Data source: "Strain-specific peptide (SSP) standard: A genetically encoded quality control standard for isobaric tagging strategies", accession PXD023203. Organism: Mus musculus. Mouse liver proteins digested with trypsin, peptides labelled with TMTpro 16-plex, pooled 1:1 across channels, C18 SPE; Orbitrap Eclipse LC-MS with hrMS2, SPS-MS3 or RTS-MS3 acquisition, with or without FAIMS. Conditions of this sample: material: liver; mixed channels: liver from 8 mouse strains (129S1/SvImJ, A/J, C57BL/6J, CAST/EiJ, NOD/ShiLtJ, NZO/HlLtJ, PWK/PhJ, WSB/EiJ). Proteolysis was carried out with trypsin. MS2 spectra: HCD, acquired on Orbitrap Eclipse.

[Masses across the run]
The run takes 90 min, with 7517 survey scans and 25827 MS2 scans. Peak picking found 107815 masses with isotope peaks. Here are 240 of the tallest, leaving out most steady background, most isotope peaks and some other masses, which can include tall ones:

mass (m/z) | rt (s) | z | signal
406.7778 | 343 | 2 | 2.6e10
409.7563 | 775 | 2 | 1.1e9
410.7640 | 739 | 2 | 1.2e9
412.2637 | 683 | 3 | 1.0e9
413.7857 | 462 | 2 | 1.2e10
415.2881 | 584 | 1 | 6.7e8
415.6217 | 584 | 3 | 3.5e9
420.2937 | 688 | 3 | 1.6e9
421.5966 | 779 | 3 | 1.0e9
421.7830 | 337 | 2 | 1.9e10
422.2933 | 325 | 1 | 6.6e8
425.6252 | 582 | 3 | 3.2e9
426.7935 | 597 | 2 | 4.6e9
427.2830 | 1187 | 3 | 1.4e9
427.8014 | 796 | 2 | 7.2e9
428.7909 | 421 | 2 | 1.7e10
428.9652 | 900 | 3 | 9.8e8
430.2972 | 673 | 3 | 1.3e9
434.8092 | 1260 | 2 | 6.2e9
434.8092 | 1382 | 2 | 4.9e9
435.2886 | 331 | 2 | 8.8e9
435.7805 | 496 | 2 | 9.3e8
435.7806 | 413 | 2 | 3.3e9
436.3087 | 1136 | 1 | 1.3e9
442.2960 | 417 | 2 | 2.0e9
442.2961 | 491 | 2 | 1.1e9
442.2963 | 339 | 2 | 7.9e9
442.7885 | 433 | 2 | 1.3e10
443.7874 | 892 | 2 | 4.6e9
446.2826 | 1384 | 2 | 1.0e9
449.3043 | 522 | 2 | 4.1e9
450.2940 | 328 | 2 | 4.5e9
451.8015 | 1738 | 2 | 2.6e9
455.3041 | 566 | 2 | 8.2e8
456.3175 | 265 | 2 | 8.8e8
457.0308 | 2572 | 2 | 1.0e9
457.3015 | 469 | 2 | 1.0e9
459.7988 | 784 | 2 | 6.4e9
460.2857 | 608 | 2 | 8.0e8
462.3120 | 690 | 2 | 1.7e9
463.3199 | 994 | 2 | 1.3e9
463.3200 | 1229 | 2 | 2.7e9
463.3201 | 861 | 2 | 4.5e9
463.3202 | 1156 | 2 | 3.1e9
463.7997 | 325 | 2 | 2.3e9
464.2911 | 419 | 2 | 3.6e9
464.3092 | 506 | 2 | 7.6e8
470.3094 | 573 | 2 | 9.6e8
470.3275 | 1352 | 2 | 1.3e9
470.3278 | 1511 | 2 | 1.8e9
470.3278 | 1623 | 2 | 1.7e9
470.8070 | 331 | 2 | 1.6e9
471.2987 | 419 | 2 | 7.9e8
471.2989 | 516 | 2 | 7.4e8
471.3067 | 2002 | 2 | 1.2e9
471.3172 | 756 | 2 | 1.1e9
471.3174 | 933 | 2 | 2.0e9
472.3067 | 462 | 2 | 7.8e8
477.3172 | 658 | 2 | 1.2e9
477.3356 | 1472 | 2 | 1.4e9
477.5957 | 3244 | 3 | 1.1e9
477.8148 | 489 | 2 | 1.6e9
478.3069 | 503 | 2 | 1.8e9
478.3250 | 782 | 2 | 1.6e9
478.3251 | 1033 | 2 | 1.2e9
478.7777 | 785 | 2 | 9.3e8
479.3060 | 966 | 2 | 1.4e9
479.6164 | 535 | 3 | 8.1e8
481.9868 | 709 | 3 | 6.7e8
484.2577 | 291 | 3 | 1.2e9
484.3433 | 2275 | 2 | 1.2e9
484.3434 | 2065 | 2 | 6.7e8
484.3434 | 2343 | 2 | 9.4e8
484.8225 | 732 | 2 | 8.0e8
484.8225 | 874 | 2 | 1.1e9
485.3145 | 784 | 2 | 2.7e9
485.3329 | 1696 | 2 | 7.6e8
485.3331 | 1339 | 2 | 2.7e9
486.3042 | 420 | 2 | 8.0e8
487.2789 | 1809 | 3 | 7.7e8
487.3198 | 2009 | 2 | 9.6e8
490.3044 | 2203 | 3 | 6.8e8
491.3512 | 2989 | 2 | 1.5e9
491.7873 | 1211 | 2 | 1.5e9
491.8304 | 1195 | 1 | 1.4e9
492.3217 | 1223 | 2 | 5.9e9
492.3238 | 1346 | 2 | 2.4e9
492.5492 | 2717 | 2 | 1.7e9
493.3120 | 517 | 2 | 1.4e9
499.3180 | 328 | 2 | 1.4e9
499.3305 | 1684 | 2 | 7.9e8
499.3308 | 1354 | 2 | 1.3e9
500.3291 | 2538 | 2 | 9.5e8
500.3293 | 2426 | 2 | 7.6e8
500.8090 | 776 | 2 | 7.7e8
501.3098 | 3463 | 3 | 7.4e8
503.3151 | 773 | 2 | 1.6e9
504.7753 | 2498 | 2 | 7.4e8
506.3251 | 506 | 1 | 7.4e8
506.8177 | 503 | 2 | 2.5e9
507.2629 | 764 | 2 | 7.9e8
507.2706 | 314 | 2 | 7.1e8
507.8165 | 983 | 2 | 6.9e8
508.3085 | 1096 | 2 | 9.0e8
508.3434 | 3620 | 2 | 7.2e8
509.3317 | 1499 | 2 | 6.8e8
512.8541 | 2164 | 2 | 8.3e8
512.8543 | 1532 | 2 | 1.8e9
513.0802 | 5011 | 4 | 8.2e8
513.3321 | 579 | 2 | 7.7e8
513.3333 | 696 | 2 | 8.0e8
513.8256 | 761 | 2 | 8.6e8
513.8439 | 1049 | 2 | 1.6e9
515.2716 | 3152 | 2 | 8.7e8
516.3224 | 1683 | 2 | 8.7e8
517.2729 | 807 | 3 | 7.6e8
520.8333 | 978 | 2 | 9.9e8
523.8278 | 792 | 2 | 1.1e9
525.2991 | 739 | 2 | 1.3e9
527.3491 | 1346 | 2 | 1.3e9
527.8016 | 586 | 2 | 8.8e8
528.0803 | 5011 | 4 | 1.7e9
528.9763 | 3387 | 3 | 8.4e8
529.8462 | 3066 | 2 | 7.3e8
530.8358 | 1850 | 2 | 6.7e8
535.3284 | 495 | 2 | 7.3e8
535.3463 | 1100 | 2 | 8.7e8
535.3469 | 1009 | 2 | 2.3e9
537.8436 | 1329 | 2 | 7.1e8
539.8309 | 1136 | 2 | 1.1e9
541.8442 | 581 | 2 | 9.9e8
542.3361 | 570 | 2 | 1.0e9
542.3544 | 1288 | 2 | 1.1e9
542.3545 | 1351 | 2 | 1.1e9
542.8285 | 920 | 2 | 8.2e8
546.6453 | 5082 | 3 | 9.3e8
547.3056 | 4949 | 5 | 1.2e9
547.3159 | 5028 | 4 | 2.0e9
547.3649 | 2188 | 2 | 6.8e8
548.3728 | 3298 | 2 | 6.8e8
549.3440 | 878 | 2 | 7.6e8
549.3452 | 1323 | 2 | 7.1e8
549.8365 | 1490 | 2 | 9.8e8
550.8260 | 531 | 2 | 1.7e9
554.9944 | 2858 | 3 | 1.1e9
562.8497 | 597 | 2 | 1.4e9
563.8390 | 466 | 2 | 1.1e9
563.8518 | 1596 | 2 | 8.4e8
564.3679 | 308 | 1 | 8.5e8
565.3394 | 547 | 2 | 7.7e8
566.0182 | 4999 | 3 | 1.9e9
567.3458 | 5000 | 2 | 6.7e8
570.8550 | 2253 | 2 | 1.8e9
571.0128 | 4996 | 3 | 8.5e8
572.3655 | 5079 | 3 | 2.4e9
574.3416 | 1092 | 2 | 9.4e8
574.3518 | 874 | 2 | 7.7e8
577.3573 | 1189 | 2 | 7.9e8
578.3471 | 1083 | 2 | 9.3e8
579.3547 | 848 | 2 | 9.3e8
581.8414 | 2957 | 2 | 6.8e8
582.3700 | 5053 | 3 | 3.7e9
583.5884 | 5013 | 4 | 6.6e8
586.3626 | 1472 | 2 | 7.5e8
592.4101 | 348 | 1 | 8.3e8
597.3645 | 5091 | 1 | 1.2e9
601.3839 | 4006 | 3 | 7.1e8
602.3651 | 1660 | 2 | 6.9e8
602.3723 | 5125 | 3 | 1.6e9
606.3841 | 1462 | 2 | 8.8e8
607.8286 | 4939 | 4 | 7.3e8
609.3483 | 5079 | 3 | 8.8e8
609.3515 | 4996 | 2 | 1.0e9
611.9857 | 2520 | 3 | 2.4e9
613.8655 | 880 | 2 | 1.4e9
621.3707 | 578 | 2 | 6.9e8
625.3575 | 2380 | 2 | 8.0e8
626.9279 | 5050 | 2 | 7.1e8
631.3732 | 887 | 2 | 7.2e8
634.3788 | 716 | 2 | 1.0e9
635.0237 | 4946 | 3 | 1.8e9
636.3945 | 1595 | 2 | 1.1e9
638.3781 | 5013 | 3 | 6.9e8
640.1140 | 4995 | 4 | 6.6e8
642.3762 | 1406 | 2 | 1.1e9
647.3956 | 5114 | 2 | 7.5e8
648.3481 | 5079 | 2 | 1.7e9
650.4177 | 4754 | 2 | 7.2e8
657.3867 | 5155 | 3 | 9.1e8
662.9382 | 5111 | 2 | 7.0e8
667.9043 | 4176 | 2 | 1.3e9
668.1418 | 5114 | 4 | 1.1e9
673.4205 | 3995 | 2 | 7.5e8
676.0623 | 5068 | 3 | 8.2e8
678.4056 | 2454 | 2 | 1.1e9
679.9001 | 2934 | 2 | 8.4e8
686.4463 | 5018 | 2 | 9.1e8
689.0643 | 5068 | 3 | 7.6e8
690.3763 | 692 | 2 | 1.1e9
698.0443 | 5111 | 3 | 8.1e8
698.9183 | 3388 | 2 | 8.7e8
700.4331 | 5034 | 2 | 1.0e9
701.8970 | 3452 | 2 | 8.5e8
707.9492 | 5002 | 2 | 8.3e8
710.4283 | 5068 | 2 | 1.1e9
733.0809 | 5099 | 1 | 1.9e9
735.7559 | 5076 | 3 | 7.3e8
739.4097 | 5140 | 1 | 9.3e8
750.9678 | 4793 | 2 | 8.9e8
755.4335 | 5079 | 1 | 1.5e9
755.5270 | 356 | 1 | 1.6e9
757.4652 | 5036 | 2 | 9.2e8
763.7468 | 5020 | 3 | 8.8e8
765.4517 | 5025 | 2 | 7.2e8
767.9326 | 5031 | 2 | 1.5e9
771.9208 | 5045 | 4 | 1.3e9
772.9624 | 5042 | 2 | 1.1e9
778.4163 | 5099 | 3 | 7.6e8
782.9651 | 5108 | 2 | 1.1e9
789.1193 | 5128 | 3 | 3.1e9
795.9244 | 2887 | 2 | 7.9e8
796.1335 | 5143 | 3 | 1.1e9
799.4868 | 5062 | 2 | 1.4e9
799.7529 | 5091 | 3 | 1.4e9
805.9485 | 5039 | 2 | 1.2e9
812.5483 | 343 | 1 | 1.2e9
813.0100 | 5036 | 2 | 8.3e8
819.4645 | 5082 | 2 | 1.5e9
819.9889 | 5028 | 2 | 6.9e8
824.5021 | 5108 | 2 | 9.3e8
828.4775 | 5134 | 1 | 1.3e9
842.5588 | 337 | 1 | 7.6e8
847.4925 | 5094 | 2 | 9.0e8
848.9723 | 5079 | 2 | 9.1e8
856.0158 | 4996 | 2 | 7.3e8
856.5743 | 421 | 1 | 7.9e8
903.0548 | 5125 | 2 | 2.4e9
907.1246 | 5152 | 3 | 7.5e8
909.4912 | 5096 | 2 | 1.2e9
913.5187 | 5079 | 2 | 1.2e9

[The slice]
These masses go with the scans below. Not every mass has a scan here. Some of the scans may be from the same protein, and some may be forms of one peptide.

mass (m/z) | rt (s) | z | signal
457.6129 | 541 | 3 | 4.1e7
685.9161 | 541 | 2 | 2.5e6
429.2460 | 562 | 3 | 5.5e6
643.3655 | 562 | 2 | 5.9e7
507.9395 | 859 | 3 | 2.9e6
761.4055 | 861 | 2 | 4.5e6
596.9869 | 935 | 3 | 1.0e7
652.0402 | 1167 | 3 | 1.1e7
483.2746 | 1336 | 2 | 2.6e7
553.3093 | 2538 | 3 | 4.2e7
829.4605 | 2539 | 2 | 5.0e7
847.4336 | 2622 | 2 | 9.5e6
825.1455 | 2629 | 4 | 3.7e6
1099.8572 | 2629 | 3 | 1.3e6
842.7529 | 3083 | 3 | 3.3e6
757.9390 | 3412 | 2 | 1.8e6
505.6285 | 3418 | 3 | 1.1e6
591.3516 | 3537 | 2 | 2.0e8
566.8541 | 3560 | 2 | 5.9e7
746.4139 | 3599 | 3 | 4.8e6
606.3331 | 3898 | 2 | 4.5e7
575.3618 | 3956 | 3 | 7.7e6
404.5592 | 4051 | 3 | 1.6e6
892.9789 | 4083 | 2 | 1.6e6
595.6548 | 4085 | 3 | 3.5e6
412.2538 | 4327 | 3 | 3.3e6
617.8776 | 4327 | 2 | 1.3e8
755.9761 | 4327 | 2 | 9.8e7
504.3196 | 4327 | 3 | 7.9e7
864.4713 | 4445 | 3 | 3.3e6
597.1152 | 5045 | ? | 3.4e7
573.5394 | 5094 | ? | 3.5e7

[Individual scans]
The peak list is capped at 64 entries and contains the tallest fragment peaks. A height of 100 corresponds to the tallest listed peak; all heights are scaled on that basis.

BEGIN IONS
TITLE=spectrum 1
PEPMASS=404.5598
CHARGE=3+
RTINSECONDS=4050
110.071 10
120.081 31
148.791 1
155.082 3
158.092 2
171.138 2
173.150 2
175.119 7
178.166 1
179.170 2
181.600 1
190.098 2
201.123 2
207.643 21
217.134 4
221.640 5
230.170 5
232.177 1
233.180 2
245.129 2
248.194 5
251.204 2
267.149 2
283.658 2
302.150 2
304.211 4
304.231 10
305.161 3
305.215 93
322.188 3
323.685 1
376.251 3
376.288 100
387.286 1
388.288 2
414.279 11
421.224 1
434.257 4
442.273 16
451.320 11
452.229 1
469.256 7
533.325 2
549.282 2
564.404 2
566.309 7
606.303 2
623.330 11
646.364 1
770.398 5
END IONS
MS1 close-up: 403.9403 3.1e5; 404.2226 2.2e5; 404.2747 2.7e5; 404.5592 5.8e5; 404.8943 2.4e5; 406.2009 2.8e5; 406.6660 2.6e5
Peak labels:
mz,ion
110.071,H immonium
120.081,F immonium
158.092,y1-NH3
175.119,y1
221.640,b1^2+
283.658,y4^2+
302.150,internal FGP
305.161,y2-NH3
305.215,intact tag
322.188,y2
323.685,b3^2+
414.279,a1
442.273,b1
452.229,y3-NH3
469.256,y3
549.282,y4-NH3
566.309,y4
606.303,y5-NH3
623.330,y5
646.364,b3
770.398,y6
Proposed peptide: (tmtpro)-HFGPFFR, firm, 99%
Source protein: NPC intracellular cholesterol transporter 1 (Npc1, O35604) (or a close relative)

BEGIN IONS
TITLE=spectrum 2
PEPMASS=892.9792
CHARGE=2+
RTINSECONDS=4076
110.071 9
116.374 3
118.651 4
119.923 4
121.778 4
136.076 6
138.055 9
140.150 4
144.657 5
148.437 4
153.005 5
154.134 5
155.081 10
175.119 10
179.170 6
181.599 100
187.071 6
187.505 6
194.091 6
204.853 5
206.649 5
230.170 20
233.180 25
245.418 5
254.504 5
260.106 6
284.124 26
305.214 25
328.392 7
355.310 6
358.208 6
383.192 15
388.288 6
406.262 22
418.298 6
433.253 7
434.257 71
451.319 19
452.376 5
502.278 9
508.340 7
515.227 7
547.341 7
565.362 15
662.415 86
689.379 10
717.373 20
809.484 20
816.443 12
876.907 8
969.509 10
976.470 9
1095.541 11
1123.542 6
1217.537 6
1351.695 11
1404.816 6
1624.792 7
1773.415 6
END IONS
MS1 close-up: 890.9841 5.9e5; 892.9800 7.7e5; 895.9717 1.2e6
Peak labels:
mz,ion
284.124,internal PGE
305.214,intact tag
383.192,internal PGEV
406.262,a1
434.257,b1
451.319,y1
508.340,y2
565.362,y3
662.415,y4
689.379,a4
717.373,b4
809.484,y5
816.443,b5
969.509,y6
976.470,b6
1095.541,a7
1123.542,b7
1351.695,y10
Proposed peptide: (tmtpro)-EPGEVC(cam)FPGGK(tmtpro), firm, 99%
Source protein: Peroxisomal coenzyme A diphosphatase NUDT7 (Nudt7, Q99P30)

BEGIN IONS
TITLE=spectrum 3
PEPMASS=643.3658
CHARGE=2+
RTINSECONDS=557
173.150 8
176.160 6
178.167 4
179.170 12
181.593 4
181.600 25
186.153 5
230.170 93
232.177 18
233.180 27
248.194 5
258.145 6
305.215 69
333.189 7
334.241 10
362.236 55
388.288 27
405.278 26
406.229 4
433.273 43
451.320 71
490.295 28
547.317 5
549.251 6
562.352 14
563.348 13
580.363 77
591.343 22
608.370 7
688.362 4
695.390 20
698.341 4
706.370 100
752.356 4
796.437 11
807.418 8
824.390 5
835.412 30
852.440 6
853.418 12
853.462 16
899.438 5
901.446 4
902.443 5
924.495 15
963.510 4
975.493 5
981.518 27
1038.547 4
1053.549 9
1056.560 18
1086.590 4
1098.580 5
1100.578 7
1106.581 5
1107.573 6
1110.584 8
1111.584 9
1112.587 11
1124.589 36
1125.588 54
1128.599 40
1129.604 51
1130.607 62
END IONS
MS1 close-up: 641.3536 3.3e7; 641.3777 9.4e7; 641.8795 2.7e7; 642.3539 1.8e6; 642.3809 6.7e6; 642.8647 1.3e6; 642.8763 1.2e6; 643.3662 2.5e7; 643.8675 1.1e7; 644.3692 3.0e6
Peak labels:
mz,ion
305.215,intact tag
334.241,a1
362.236,b1
405.278,a2
433.273,b2
451.320,y1
490.295,b3
562.352,y2-H2O
563.348,a4
580.363,y2
591.343,b4
688.362,b5-H2O
695.390,y3
706.370,b5
796.437,y4
807.418,a6
835.412,b6
853.462,y5
924.495,y6
Proposed peptide: (tmtpro)-GAGTDEK(tmtpro), firm, 99%
Source protein: Annexin A6 (Anxa6, P14824) (or a close relative)

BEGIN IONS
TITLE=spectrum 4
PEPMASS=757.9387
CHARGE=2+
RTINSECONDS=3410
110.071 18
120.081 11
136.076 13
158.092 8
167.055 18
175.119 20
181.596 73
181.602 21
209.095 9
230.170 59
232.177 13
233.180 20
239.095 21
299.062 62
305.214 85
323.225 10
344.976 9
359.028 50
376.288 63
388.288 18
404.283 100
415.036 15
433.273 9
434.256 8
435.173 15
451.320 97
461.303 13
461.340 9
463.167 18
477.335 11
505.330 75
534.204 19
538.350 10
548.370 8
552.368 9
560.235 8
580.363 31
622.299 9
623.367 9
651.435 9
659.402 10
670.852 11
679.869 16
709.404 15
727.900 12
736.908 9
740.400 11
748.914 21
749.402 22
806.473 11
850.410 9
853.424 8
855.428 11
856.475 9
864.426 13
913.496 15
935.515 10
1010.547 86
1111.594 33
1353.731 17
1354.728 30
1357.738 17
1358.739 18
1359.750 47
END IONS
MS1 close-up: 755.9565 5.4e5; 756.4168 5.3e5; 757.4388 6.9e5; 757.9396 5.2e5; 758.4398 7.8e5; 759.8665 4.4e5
Peak labels:
mz,ion
120.081,F immonium
305.214,intact tag
376.288,a1
404.283,b1
451.320,y1
477.335,a2
505.330,b2
560.235,internal PGFEE
580.363,y2
659.402,b4
709.404,y3
806.473,b5
856.475,y4
913.496,y5
935.515,b6
1010.547,y6
1111.594,y7
Proposed peptide: (tmtpro)-VTPGFEEK(tmtpro), firm, 99%
Source protein: Malonate--CoA ligase ACSF3, mitochondrial (Acsf3, Q3URE1)

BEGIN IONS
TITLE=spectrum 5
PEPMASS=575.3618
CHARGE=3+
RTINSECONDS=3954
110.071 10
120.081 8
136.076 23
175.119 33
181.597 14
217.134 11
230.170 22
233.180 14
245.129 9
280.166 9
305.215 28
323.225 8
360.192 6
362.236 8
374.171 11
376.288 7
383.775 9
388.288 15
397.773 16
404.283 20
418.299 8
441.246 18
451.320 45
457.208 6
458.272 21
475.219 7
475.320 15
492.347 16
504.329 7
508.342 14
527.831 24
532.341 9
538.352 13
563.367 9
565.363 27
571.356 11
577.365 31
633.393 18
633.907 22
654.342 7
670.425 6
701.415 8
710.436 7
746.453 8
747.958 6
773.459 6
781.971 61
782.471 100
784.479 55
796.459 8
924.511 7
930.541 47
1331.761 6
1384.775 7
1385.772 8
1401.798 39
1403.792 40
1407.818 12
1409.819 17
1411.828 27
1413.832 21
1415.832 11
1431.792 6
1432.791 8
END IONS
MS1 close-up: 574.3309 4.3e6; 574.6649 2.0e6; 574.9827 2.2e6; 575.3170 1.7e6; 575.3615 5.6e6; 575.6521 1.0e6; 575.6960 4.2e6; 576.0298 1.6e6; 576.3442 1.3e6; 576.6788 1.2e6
Peak labels:
mz,ion
136.076,Y immonium
175.119,y1
305.215,intact tag
360.192,internal PYV
362.236,b1
397.773,b2^2+
441.246,y4-NH3
458.272,y4
527.831,b4^2+
571.356,y5
577.365,b5^2+
633.907,b6^2+
670.425,y6
930.541,y8
Proposed peptide: (tmtpro)-GK(tmtpro)PYVLPSVR, firm, 99%
Source protein: Aspartate aminotransferase, mitochondrial (Got2, P05202)

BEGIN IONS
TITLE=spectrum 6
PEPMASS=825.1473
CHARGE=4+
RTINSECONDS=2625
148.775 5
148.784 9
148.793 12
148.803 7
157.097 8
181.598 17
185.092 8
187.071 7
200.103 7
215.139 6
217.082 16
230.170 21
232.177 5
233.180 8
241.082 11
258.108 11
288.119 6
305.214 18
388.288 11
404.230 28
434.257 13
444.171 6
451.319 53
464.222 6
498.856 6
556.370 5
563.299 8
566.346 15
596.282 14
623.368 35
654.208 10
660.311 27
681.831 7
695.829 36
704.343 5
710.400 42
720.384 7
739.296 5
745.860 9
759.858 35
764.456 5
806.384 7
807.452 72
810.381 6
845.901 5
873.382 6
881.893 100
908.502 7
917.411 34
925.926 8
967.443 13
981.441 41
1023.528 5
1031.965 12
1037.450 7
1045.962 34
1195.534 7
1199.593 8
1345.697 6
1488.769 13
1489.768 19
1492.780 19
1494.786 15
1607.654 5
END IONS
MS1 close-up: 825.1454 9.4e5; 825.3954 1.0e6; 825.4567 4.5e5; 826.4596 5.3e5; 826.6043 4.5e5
Peak labels:
mz,ion
157.097,internal PS-CO
185.092,internal PS
187.071,internal EG
200.103,internal QA
217.082,internal DT
258.108,internal QE
288.119,internal ADT
305.214,intact tag
404.230,y5^2+
434.257,b1
444.171,internal AQED
451.319,y1
563.299,b2
566.346,y2
596.282,b8^2+
623.368,y3
660.311,b9^2+
695.829,b10^2+
710.400,y4
759.858,b11^2+
806.384,b5
807.452,y5
873.382,b13-NH3^2+
881.893,b13^2+
908.502,y6
917.411,b14^2+
981.441,b15^2+
1023.528,y7
1037.450,b16-NH3^2+
1045.962,b16^2+
1195.534,b19^2+
Proposed peptide: (tmtpro)-EEGGENRDQAQEDAQEIADTPSGDK(tmtpro), firm, 99%
Source protein: a variant or close relative of Annexin A6 (Anxa6, P14824)

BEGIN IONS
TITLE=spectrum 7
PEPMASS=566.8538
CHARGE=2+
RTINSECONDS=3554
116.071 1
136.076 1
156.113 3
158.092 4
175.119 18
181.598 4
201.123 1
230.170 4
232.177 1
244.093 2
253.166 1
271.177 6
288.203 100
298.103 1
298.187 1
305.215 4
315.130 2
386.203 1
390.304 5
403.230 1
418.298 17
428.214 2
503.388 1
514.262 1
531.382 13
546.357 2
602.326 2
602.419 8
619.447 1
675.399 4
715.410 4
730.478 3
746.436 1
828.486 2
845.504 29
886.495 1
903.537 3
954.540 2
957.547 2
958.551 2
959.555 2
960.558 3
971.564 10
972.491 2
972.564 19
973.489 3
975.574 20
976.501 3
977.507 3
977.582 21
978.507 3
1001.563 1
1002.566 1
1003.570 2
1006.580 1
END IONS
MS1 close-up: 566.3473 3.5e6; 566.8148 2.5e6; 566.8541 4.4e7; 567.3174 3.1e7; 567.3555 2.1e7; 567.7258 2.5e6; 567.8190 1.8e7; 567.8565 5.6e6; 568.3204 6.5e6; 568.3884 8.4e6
Peak labels:
mz,ion
158.092,y1-NH3
175.119,y1
244.093,internal QD
271.177,y2-NH3
288.203,y2
305.215,intact tag
315.130,internal AQD
386.203,y3-NH3
390.304,a1
403.230,y3
418.298,b1
428.214,internal LAQD
503.388,a2
514.262,y4-NH3
531.382,b2
602.326,y5
602.419,b3
715.410,y6
730.478,b4
828.486,b5-NH3
845.504,b5
Proposed peptide: (tmtpro)-LLAQDIR, firm, 98%
Source protein: Epoxide hydrolase 1 (Ephx1, Q9D379)

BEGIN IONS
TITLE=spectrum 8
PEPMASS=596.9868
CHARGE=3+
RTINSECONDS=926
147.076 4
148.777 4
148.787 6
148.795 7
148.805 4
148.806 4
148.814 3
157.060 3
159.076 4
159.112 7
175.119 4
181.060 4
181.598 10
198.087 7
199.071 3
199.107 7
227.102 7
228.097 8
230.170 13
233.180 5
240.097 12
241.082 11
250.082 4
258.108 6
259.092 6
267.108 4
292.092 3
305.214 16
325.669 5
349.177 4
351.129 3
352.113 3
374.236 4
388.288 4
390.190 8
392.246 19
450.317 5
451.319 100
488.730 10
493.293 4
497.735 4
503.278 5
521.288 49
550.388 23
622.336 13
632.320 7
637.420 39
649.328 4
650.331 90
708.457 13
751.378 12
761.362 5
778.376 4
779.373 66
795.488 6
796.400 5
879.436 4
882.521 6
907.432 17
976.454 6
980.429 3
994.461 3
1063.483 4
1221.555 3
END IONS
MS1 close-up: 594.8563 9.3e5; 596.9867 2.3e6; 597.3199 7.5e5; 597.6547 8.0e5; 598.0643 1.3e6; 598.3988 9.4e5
Peak labels:
mz,ion
159.076,internal SA
240.097,internal EQ-H2O
241.082,internal EE-H2O
258.108,internal EQ
259.092,internal EE
305.214,intact tag
392.246,b1
451.319,y1
493.293,a2
503.278,b2-H2O
521.288,b2
550.388,y2
622.336,a3
632.320,b3-H2O
637.420,y3
650.331,b3
708.457,y4
751.378,a4
761.362,b4-H2O
779.373,b4
795.488,y5
879.436,a5
882.521,y6
907.432,b5
976.454,b6-H2O
994.461,b6
1063.483,b7-H2O
1221.555,b9-H2O
Proposed peptide: (tmtpro)-SEEEQSSASVK(tmtpro), firm, 99%
Source protein: Heterogeneous nuclear ribonucleoproteins C1/C2 (Hnrnpc, Q9Z204)

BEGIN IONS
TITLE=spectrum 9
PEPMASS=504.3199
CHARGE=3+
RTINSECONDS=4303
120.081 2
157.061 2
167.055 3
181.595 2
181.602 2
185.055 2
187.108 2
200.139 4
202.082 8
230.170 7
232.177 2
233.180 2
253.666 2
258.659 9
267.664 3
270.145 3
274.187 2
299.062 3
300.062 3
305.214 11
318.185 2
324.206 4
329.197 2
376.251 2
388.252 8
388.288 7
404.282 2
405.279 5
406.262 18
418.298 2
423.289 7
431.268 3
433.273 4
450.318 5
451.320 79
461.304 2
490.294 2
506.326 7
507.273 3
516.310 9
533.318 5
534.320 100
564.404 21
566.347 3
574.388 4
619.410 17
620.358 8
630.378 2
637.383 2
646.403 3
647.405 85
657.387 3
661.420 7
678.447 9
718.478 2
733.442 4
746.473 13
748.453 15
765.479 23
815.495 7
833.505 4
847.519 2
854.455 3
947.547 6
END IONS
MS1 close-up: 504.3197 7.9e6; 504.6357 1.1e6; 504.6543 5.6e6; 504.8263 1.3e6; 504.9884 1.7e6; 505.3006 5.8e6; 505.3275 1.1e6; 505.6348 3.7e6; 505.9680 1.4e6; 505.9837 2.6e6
Peak labels:
mz,ion
187.108,internal VS
202.082,internal SN
305.214,intact tag
406.262,b1
451.320,y1
506.326,a2
516.310,b2-H2O
534.320,b2
564.404,y2
619.410,a3
630.378,b3-NH3
647.405,b3
661.420,y3-NH3
678.447,y3
718.478,a4
746.473,b4
748.453,y4-NH3
765.479,y4
815.495,b5-H2O
833.505,b5
847.519,y5-NH3
947.547,b6
Proposed peptide: (tmtpro)-TQLVSNLK(tmtpro), firm, 99%
Source protein: Aspartate aminotransferase, mitochondrial (Got2, P05202)

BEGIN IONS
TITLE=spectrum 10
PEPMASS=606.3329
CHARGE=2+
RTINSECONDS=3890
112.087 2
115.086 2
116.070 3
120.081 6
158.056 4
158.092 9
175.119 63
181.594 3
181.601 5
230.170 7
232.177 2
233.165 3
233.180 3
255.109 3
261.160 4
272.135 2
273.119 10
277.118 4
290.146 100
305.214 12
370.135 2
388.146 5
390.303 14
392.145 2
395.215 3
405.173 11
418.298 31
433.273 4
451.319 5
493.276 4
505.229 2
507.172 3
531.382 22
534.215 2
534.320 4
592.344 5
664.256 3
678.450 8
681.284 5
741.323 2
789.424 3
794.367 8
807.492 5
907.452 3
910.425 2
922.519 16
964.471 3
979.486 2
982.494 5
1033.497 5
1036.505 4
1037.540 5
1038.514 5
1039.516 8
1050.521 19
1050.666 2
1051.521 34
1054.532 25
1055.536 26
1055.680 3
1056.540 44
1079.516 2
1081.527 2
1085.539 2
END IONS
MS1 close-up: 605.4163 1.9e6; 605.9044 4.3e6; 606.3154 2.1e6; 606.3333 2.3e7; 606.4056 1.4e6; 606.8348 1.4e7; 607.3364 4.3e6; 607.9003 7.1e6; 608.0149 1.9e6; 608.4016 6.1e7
Peak labels:
mz,ion
112.087,R-NH3 immonium
120.081,F immonium
158.092,y1-NH3
175.119,y1
233.165,internal IF-CO
261.160,internal IF
272.135,y2-H2O
273.119,y2-NH3
277.118,internal FE
290.146,y2
305.214,intact tag
388.146,y3-NH3
390.303,a1
392.145,internal FED
405.173,y3
418.298,b1
505.229,internal IFED
507.172,internal FEDD
531.382,b2
534.215,y4
664.256,y5-NH3
678.450,b3
681.284,y5
794.367,y6
807.492,b4
922.519,b5
1037.540,b6
Proposed peptide: (tmtpro)-IIFEDDR, firm, 99%
Source protein: Adenosine 5'-monophosphoramidase HINT1 (Hint1, P70349)

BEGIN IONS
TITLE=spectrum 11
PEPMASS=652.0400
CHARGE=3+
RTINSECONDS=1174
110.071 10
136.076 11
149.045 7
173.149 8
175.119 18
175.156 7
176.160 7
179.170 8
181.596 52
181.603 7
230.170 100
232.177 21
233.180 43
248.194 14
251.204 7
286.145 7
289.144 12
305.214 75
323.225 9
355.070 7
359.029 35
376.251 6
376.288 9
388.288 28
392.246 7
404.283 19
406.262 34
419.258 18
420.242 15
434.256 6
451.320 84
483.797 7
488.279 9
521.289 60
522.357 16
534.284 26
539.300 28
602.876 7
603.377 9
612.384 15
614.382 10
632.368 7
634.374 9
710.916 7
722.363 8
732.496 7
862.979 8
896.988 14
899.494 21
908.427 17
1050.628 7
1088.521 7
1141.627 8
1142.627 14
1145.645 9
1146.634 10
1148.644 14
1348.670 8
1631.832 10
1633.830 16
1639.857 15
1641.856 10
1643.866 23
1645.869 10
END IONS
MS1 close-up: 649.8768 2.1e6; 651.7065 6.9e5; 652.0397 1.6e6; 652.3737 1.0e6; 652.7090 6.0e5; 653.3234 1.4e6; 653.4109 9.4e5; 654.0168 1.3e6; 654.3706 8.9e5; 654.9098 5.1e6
Peak labels:
mz,ion
136.076,Y immonium
305.214,intact tag
419.258,b1
451.320,y1
534.284,b2
710.916,y7^2+
722.363,b4
908.427,b6
Proposed peptide: (tmtpro)-NDTSGEYK(tmtpro)K(tmtpro), good, 90%
Source protein: Annexin A6 (Anxa6, P14824)

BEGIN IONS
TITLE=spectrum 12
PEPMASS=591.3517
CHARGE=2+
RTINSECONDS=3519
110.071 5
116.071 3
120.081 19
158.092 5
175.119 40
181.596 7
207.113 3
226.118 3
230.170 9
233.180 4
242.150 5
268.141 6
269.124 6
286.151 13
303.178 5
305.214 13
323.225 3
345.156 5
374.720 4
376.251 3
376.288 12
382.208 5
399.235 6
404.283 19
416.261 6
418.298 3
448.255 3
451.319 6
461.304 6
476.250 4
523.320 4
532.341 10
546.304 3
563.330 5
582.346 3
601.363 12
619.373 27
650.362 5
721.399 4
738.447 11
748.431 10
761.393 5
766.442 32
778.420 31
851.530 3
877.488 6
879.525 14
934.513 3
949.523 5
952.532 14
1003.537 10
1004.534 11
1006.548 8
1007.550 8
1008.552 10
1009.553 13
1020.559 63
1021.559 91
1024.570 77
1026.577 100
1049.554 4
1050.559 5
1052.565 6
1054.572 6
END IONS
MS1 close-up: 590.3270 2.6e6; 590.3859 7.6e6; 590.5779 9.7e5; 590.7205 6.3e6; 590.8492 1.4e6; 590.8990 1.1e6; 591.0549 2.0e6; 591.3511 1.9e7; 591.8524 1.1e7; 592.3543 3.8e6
Peak labels:
mz,ion
120.081,F immonium
158.092,y1-NH3
175.119,y1
286.151,y2-NH3
303.178,y2
305.214,intact tag
376.288,a1
399.235,y3-NH3
404.283,b1
416.261,y3
461.304,b2
476.250,internal SFLQ
532.341,b3
546.304,y4-NH3
563.330,y4
582.346,parent-H2O^2+
601.363,b4-H2O
619.373,b4
650.362,y5
721.399,y6
738.447,a5
748.431,b5-H2O
761.393,y7-NH3
766.442,b5
778.420,y7
851.530,a6
879.525,b6
Proposed peptide: (tmtpro)-VGASFLQR, firm, 99%
Source protein: Aspartate aminotransferase, mitochondrial (Got2, P05202)

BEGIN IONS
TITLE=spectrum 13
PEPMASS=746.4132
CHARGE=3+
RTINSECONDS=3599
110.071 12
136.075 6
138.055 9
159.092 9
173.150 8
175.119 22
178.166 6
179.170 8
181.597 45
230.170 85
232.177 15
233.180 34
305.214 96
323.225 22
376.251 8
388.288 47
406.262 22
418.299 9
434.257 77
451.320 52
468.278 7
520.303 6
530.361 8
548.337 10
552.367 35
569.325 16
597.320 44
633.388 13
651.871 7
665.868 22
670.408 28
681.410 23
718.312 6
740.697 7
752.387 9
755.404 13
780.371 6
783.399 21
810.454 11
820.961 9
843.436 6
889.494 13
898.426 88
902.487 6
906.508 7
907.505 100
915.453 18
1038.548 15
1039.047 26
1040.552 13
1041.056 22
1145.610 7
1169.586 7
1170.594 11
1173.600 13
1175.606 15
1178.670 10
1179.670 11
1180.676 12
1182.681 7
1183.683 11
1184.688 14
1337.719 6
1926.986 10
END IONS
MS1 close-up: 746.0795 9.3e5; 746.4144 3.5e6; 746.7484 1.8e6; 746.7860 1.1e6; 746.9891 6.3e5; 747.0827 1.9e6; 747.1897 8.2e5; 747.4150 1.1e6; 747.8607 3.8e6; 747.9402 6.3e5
Peak labels:
mz,ion
136.075,Y immonium
159.092,W immonium
305.214,intact tag
406.262,a1
434.257,b1
451.320,y1
530.361,internal K(tmtpro)P
548.337,internal DK(tmtpro)
552.367,y2
569.325,a2
597.320,b2
665.868,b5^2+
670.408,y6^2+
681.410,y3
755.404,a3
783.399,b3
810.454,y4
820.961,y8^2+
843.436,b8^2+
889.494,y5-H2O
898.426,b4
902.487,y9^2+
907.505,y5
Proposed peptide: (tmtpro)-EYWDK(tmtpro)PEETK(tmtpro), firm, 99%
Source protein: Malonate--CoA ligase ACSF3, mitochondrial (Acsf3, Q3URE1)

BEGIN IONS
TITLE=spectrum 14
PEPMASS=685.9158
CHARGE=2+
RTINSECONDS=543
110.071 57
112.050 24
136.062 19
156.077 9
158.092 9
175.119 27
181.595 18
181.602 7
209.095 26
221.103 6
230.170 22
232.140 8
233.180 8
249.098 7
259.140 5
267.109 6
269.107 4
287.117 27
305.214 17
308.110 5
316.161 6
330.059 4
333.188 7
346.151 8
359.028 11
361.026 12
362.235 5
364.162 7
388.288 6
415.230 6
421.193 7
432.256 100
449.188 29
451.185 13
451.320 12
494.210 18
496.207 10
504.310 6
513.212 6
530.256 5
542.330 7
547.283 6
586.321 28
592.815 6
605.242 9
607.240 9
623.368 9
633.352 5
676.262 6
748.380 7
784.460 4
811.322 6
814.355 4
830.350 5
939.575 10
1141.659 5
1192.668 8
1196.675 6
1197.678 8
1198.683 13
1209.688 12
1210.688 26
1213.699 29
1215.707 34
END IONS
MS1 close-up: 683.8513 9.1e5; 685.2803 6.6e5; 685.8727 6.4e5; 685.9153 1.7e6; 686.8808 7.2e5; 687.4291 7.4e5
Peak labels:
mz,ion
158.092,y1-NH3
175.119,y1
259.140,y2-NH3
305.214,intact tag
316.161,y3-NH3
333.188,y3
415.230,y4-NH3
432.256,y4
530.256,y5-NH3
547.283,y5
939.575,b3
Proposed peptide: (tmtpro)-K(tmtpro)SDVGTR, good, 90%
Source protein: Peroxisomal coenzyme A diphosphatase NUDT7 (Nudt7, Q99P30)
Further peaks fit a co-eluting peptide: (tmtpro)-GAAEDGDK(tmtpro)/2 at m/z 685.87, with y1 451.320, b3 504.310, y3 623.368, b4 633.352, b5 748.380

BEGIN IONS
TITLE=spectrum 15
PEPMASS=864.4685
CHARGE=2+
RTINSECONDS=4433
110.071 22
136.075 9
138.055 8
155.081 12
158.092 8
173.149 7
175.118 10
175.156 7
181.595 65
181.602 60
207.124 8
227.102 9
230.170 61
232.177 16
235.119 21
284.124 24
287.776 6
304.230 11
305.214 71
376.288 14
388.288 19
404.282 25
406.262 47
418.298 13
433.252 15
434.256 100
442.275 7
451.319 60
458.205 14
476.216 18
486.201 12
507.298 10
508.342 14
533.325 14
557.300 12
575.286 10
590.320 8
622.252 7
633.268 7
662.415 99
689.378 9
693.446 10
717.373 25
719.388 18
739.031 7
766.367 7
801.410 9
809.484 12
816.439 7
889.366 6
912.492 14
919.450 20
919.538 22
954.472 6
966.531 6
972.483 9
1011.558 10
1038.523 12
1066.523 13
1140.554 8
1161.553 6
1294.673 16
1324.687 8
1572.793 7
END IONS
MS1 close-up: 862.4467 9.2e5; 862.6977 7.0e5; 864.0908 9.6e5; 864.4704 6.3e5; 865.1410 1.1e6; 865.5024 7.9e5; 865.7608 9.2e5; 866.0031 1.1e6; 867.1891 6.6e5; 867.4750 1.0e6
Compared with scan 2, the neutral mass is about 57.02 Da lighter. The peaks in common include that scan's b1, b4, b5, y1, y2, y4 and y5. Moved by the same mass: that scan's b6 to 919.450, b7 to 1066.523, y6 to 912.492, y10 to 1294.673.
Peak labels:
mz,ion
284.124,internal PGE
305.214,intact tag
406.262,a1
434.256,b1
451.319,y1
486.201,internal PGEVC
508.342,y2
633.268,internal PGEVCF
662.415,y4
689.378,a4
717.373,b4
809.484,y5
816.439,b5
912.492,y6
919.450,b6
1011.558,y7
1038.523,a7
1066.523,b7
1294.673,y10
Proposed peptide: (tmtpro)-EPGEVCFPGGK(tmtpro), firm, 99%
Source protein: Peroxisomal coenzyme A diphosphatase NUDT7 (Nudt7, Q99P30)

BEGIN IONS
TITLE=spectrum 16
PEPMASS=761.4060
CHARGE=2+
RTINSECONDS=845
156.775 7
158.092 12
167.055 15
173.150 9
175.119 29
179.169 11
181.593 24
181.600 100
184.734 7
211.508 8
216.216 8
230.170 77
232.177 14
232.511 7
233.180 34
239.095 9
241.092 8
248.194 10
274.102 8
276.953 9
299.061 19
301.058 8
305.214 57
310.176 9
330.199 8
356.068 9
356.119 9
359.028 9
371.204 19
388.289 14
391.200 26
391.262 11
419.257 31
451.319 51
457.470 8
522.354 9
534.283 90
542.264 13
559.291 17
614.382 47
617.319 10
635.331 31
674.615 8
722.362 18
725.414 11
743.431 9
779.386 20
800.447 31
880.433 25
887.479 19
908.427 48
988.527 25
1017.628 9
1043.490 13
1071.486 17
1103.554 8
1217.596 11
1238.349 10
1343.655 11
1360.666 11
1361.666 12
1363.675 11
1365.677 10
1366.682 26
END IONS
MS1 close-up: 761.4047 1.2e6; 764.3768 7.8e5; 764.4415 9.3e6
Compared with scan 11, this peptide measures about 432.30 Da lighter. Shared peaks include that scan's b1, b2, b4, b6 and y1.
Peak labels:
mz,ion
274.102,internal SGE
305.214,intact tag
391.262,a1
419.257,b1
451.319,y1
534.283,b2
614.382,y2
617.319,b3-H2O
635.331,b3
722.362,b4
725.414,y3-H2O
743.431,y3
779.386,b5
800.447,y4
880.433,a6
887.479,y5
908.427,b6
988.527,y6
1043.490,a7
1071.486,b7
1103.554,y7
Proposed peptide: (tmtpro)-NDTSGEYK(tmtpro), firm, 99%
Source protein: Annexin A6 (Anxa6, P14824)

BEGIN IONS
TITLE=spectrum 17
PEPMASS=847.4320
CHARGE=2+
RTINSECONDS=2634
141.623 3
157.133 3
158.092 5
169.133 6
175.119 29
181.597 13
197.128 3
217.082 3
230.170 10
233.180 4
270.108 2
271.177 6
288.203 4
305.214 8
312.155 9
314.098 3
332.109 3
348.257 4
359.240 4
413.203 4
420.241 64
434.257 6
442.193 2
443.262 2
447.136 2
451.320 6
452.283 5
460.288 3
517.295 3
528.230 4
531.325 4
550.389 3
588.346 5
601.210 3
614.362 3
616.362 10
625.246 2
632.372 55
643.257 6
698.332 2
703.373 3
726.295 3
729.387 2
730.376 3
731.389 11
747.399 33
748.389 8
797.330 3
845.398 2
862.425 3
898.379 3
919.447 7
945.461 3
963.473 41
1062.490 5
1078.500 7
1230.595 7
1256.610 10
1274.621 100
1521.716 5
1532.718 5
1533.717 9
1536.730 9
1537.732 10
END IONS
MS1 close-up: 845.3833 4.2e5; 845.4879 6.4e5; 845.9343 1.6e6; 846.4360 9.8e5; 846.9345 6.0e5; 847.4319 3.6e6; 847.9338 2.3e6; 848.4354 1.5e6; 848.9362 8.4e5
Peak labels:
mz,ion
158.092,y1-NH3
169.133,internal PV-CO
175.119,y1
197.128,internal PV
217.082,internal DT
271.177,y2-NH3
288.203,y2
305.214,intact tag
312.155,internal PVD
314.098,internal DTD-H2O
332.109,internal DTD
359.240,y3
413.203,internal PVDT
420.241,b1
443.262,y4-NH3
447.136,internal DTDD
460.288,y4
517.295,b2
528.230,internal PVDTD
531.325,y5
614.362,y6-H2O
616.362,b3
632.372,y6
643.257,internal PVDTDD
729.387,y7-H2O
730.376,y7-NH3
731.389,b4
747.399,y7
845.398,y8-NH3
862.425,y8
945.461,y9-H2O
963.473,y9
1062.490,b7
1078.500,y10
1256.610,y12-H2O
1274.621,y12
Proposed peptide: (tmtpro)-DPVDTDDTATALR, firm, 99%
Source protein: Peroxisomal coenzyme A diphosphatase NUDT7 (Nudt7, Q99P30)

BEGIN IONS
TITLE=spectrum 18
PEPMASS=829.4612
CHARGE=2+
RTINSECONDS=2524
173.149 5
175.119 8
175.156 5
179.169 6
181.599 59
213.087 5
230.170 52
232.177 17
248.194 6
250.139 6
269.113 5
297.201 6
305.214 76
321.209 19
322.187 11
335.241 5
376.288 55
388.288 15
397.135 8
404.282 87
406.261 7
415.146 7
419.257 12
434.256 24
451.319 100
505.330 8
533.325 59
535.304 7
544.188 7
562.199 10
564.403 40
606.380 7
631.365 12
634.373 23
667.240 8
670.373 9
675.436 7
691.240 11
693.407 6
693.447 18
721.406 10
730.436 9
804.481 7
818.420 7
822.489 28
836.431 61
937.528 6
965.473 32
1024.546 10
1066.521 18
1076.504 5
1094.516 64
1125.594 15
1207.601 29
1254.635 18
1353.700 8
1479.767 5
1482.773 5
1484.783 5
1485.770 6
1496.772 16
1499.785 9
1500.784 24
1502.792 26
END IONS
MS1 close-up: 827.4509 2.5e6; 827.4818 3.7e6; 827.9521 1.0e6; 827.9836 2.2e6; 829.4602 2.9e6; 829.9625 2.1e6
Peak labels:
mz,ion
305.214,intact tag
376.288,a1
404.282,b1
451.319,y1
505.330,a2
533.325,b2
564.403,y2
606.380,a3
634.373,b3
675.436,y3-H2O
693.407,a4
693.447,y3
721.406,b4
804.481,y4-H2O
818.420,b5-H2O
822.489,y4
836.431,b5
965.473,b6
1024.546,y6
1066.521,a7
1076.504,b7-H2O
1094.516,b7
1125.594,y7
1207.601,b8
1254.635,y8
Proposed peptide: (tmtpro)-VETSDEEIK(tmtpro), firm, 99%
Source protein: Epoxide hydrolase 1 (Ephx1, Q9D379)

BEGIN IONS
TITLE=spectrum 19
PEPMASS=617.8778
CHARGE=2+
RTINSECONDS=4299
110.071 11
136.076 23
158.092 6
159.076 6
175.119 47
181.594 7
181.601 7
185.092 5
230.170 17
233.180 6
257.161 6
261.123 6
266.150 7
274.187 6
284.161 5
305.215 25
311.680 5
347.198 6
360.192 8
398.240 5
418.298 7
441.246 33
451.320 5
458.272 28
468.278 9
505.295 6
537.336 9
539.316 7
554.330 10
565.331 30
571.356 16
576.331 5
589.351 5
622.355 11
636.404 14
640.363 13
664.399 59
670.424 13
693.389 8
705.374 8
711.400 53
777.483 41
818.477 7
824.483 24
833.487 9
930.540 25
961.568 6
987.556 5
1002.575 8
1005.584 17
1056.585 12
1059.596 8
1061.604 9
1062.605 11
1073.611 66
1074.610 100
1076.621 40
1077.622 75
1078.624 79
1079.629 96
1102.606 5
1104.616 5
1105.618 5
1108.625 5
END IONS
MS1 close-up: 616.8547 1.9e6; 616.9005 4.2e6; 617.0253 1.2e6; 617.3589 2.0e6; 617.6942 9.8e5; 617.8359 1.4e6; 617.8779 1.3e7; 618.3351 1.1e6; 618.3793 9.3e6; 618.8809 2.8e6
Relative to scan 5, the neutral mass is about 489.32 Da lighter. Shared peaks include that scan's y1, y4, y5 and y6.
Peak labels:
mz,ion
136.076,Y immonium
158.092,y1-NH3
175.119,y1
257.161,y2-NH3
266.150,internal PSV-H2O
274.187,y2
284.161,internal PSV
305.215,intact tag
441.246,y4-NH3
458.272,y4
537.336,a2
554.330,y5-NH3
565.331,b2
571.356,y5
636.404,a3
664.399,b3
670.424,y6
777.483,b4
833.487,y7
961.568,b6
Proposed peptide: (tmtpro)-PYVLPSVR, firm, 99%
Source protein: Aspartate aminotransferase, mitochondrial (Got2, P05202)

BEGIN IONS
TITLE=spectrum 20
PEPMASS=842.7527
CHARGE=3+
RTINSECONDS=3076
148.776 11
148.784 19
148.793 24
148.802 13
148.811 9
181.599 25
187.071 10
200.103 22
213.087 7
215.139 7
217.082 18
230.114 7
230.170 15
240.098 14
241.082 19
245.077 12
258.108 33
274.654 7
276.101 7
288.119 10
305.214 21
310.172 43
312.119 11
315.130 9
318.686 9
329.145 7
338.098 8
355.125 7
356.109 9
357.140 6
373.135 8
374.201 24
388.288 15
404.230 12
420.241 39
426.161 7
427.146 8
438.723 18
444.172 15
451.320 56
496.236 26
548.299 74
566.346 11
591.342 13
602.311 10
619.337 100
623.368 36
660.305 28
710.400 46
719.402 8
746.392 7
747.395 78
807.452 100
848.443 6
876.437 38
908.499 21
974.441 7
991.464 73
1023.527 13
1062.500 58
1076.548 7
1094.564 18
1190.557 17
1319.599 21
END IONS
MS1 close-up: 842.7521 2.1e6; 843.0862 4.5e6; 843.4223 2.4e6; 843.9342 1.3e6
Compared with scan 6, this peptide measures about 771.32 Da lighter. The peaks in common include that scan's y1, y2, y3, y4, y5, y5^2+, y6 and y7.
Peak labels:
mz,ion
187.071,internal DA
200.103,internal QA
217.082,internal DT
230.114,internal QE-CO
240.098,internal QE-H2O
245.077,internal ED
258.108,internal QE
288.119,internal ADT
305.214,intact tag
315.130,internal DAQ
329.145,internal AQE
355.125,internal QED-H2O
357.140,internal PSGD
373.135,internal QED
404.230,y5^2+
420.241,b1
444.172,internal AQED
451.320,y1
548.299,b2
566.346,y2
591.342,a3
602.311,b3-NH3
619.337,b3
623.368,y3
710.400,y4
719.402,a4
747.395,b4
807.452,y5
848.443,a5
876.437,b5
908.499,y6
974.441,b6-NH3
991.464,b6
1023.527,y7
1062.500,b7
1076.548,y8-H2O
1094.564,y8
1190.557,b8
1319.599,b9
Proposed peptide: (tmtpro)-DQAQEDAQEIADTPSGDK(tmtpro), firm, 99%
Source protein: a variant or close relative of Annexin A6 (Anxa6, P14824)

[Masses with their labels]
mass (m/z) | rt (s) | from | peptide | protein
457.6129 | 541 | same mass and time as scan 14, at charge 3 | (tmtpro)-K(tmtpro)SDVGTR | Nudt7
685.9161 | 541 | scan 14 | (tmtpro)-K(tmtpro)SDVGTR | Nudt7
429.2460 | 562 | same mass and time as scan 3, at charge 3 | (tmtpro)-GAGTDEK(tmtpro) | Anxa6 (or a close relative)
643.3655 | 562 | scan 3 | (tmtpro)-GAGTDEK(tmtpro) | Anxa6 (or a close relative)
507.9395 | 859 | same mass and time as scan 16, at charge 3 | (tmtpro)-NDTSGEYK(tmtpro) | Anxa6
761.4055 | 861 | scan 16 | (tmtpro)-NDTSGEYK(tmtpro) | Anxa6
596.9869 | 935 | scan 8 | (tmtpro)-SEEEQSSASVK(tmtpro) | Hnrnpc
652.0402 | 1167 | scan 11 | (tmtpro)-NDTSGEYK(tmtpro)K(tmtpro) | Anxa6
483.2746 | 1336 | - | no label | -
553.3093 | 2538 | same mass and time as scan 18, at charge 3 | (tmtpro)-VETSDEEIK(tmtpro) | Ephx1
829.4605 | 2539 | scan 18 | (tmtpro)-VETSDEEIK(tmtpro) | Ephx1
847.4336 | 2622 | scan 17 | (tmtpro)-DPVDTDDTATALR | Nudt7
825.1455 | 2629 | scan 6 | (tmtpro)-EEGGENRDQAQEDAQEIADTPSGDK(tmtpro) | a variant or close relative of Anxa6
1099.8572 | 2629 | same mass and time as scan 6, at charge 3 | (tmtpro)-EEGGENRDQAQEDAQEIADTPSGDK(tmtpro) | a variant or close relative of Anxa6
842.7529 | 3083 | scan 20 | (tmtpro)-DQAQEDAQEIADTPSGDK(tmtpro) | a variant or close relative of Anxa6
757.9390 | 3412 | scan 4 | (tmtpro)-VTPGFEEK(tmtpro) | Acsf3
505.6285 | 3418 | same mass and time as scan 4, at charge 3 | (tmtpro)-VTPGFEEK(tmtpro) | Acsf3
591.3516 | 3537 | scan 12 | (tmtpro)-VGASFLQR | Got2
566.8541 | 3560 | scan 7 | (tmtpro)-LLAQDIR | Ephx1
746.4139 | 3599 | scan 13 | (tmtpro)-EYWDK(tmtpro)PEETK(tmtpro) | Acsf3
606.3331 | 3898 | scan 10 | (tmtpro)-IIFEDDR | Hint1
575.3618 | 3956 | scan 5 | (tmtpro)-GK(tmtpro)PYVLPSVR | Got2
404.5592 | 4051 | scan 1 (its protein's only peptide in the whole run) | (tmtpro)-HFGPFFR | Npc1 (or a close relative) (rests on one peptide)
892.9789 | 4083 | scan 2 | (tmtpro)-EPGEVC(cam)FPGGK(tmtpro) | Nudt7
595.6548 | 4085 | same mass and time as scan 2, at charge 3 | (tmtpro)-EPGEVC(cam)FPGGK(tmtpro) | Nudt7
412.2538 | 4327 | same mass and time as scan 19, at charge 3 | (tmtpro)-PYVLPSVR | Got2
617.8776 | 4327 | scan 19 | (tmtpro)-PYVLPSVR | Got2
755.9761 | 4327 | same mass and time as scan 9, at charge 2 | (tmtpro)-TQLVSNLK(tmtpro) | Got2
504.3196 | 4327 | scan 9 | (tmtpro)-TQLVSNLK(tmtpro) | Got2
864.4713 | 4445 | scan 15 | (tmtpro)-EPGEVCFPGGK(tmtpro) | Nudt7
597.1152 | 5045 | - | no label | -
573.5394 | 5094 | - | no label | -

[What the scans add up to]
- Scans 2, 14, 15 and 17: 3 peptides of Peroxisomal coenzyme A diphosphatase NUDT7 (Nudt7, Q99P30). These scans cover residues 25-31, 67-77 and 79-91 of its 236 residues.
- Scans 3, 6, 11, 16 and 20: 5 peptides of Annexin A6 (Anxa6, P14824) or of its close relatives.
- Scans 4 and 13: 2 peptides of Malonate--CoA ligase ACSF3, mitochondrial (Acsf3, Q3URE1). These scans cover residues 412-419 and 433-442 of its 583 residues.
- Scans 5, 9, 12 and 19: 4 peptides of Aspartate aminotransferase, mitochondrial (Got2, P05202). These scans cover residues 72-81, 140-147 and 356-363 of its 430 residues.
- Scans 7 and 18: 2 peptides of Epoxide hydrolase 1 (Ephx1, Q9D379). These scans cover residues 53-61 and 440-446 of its 455 residues.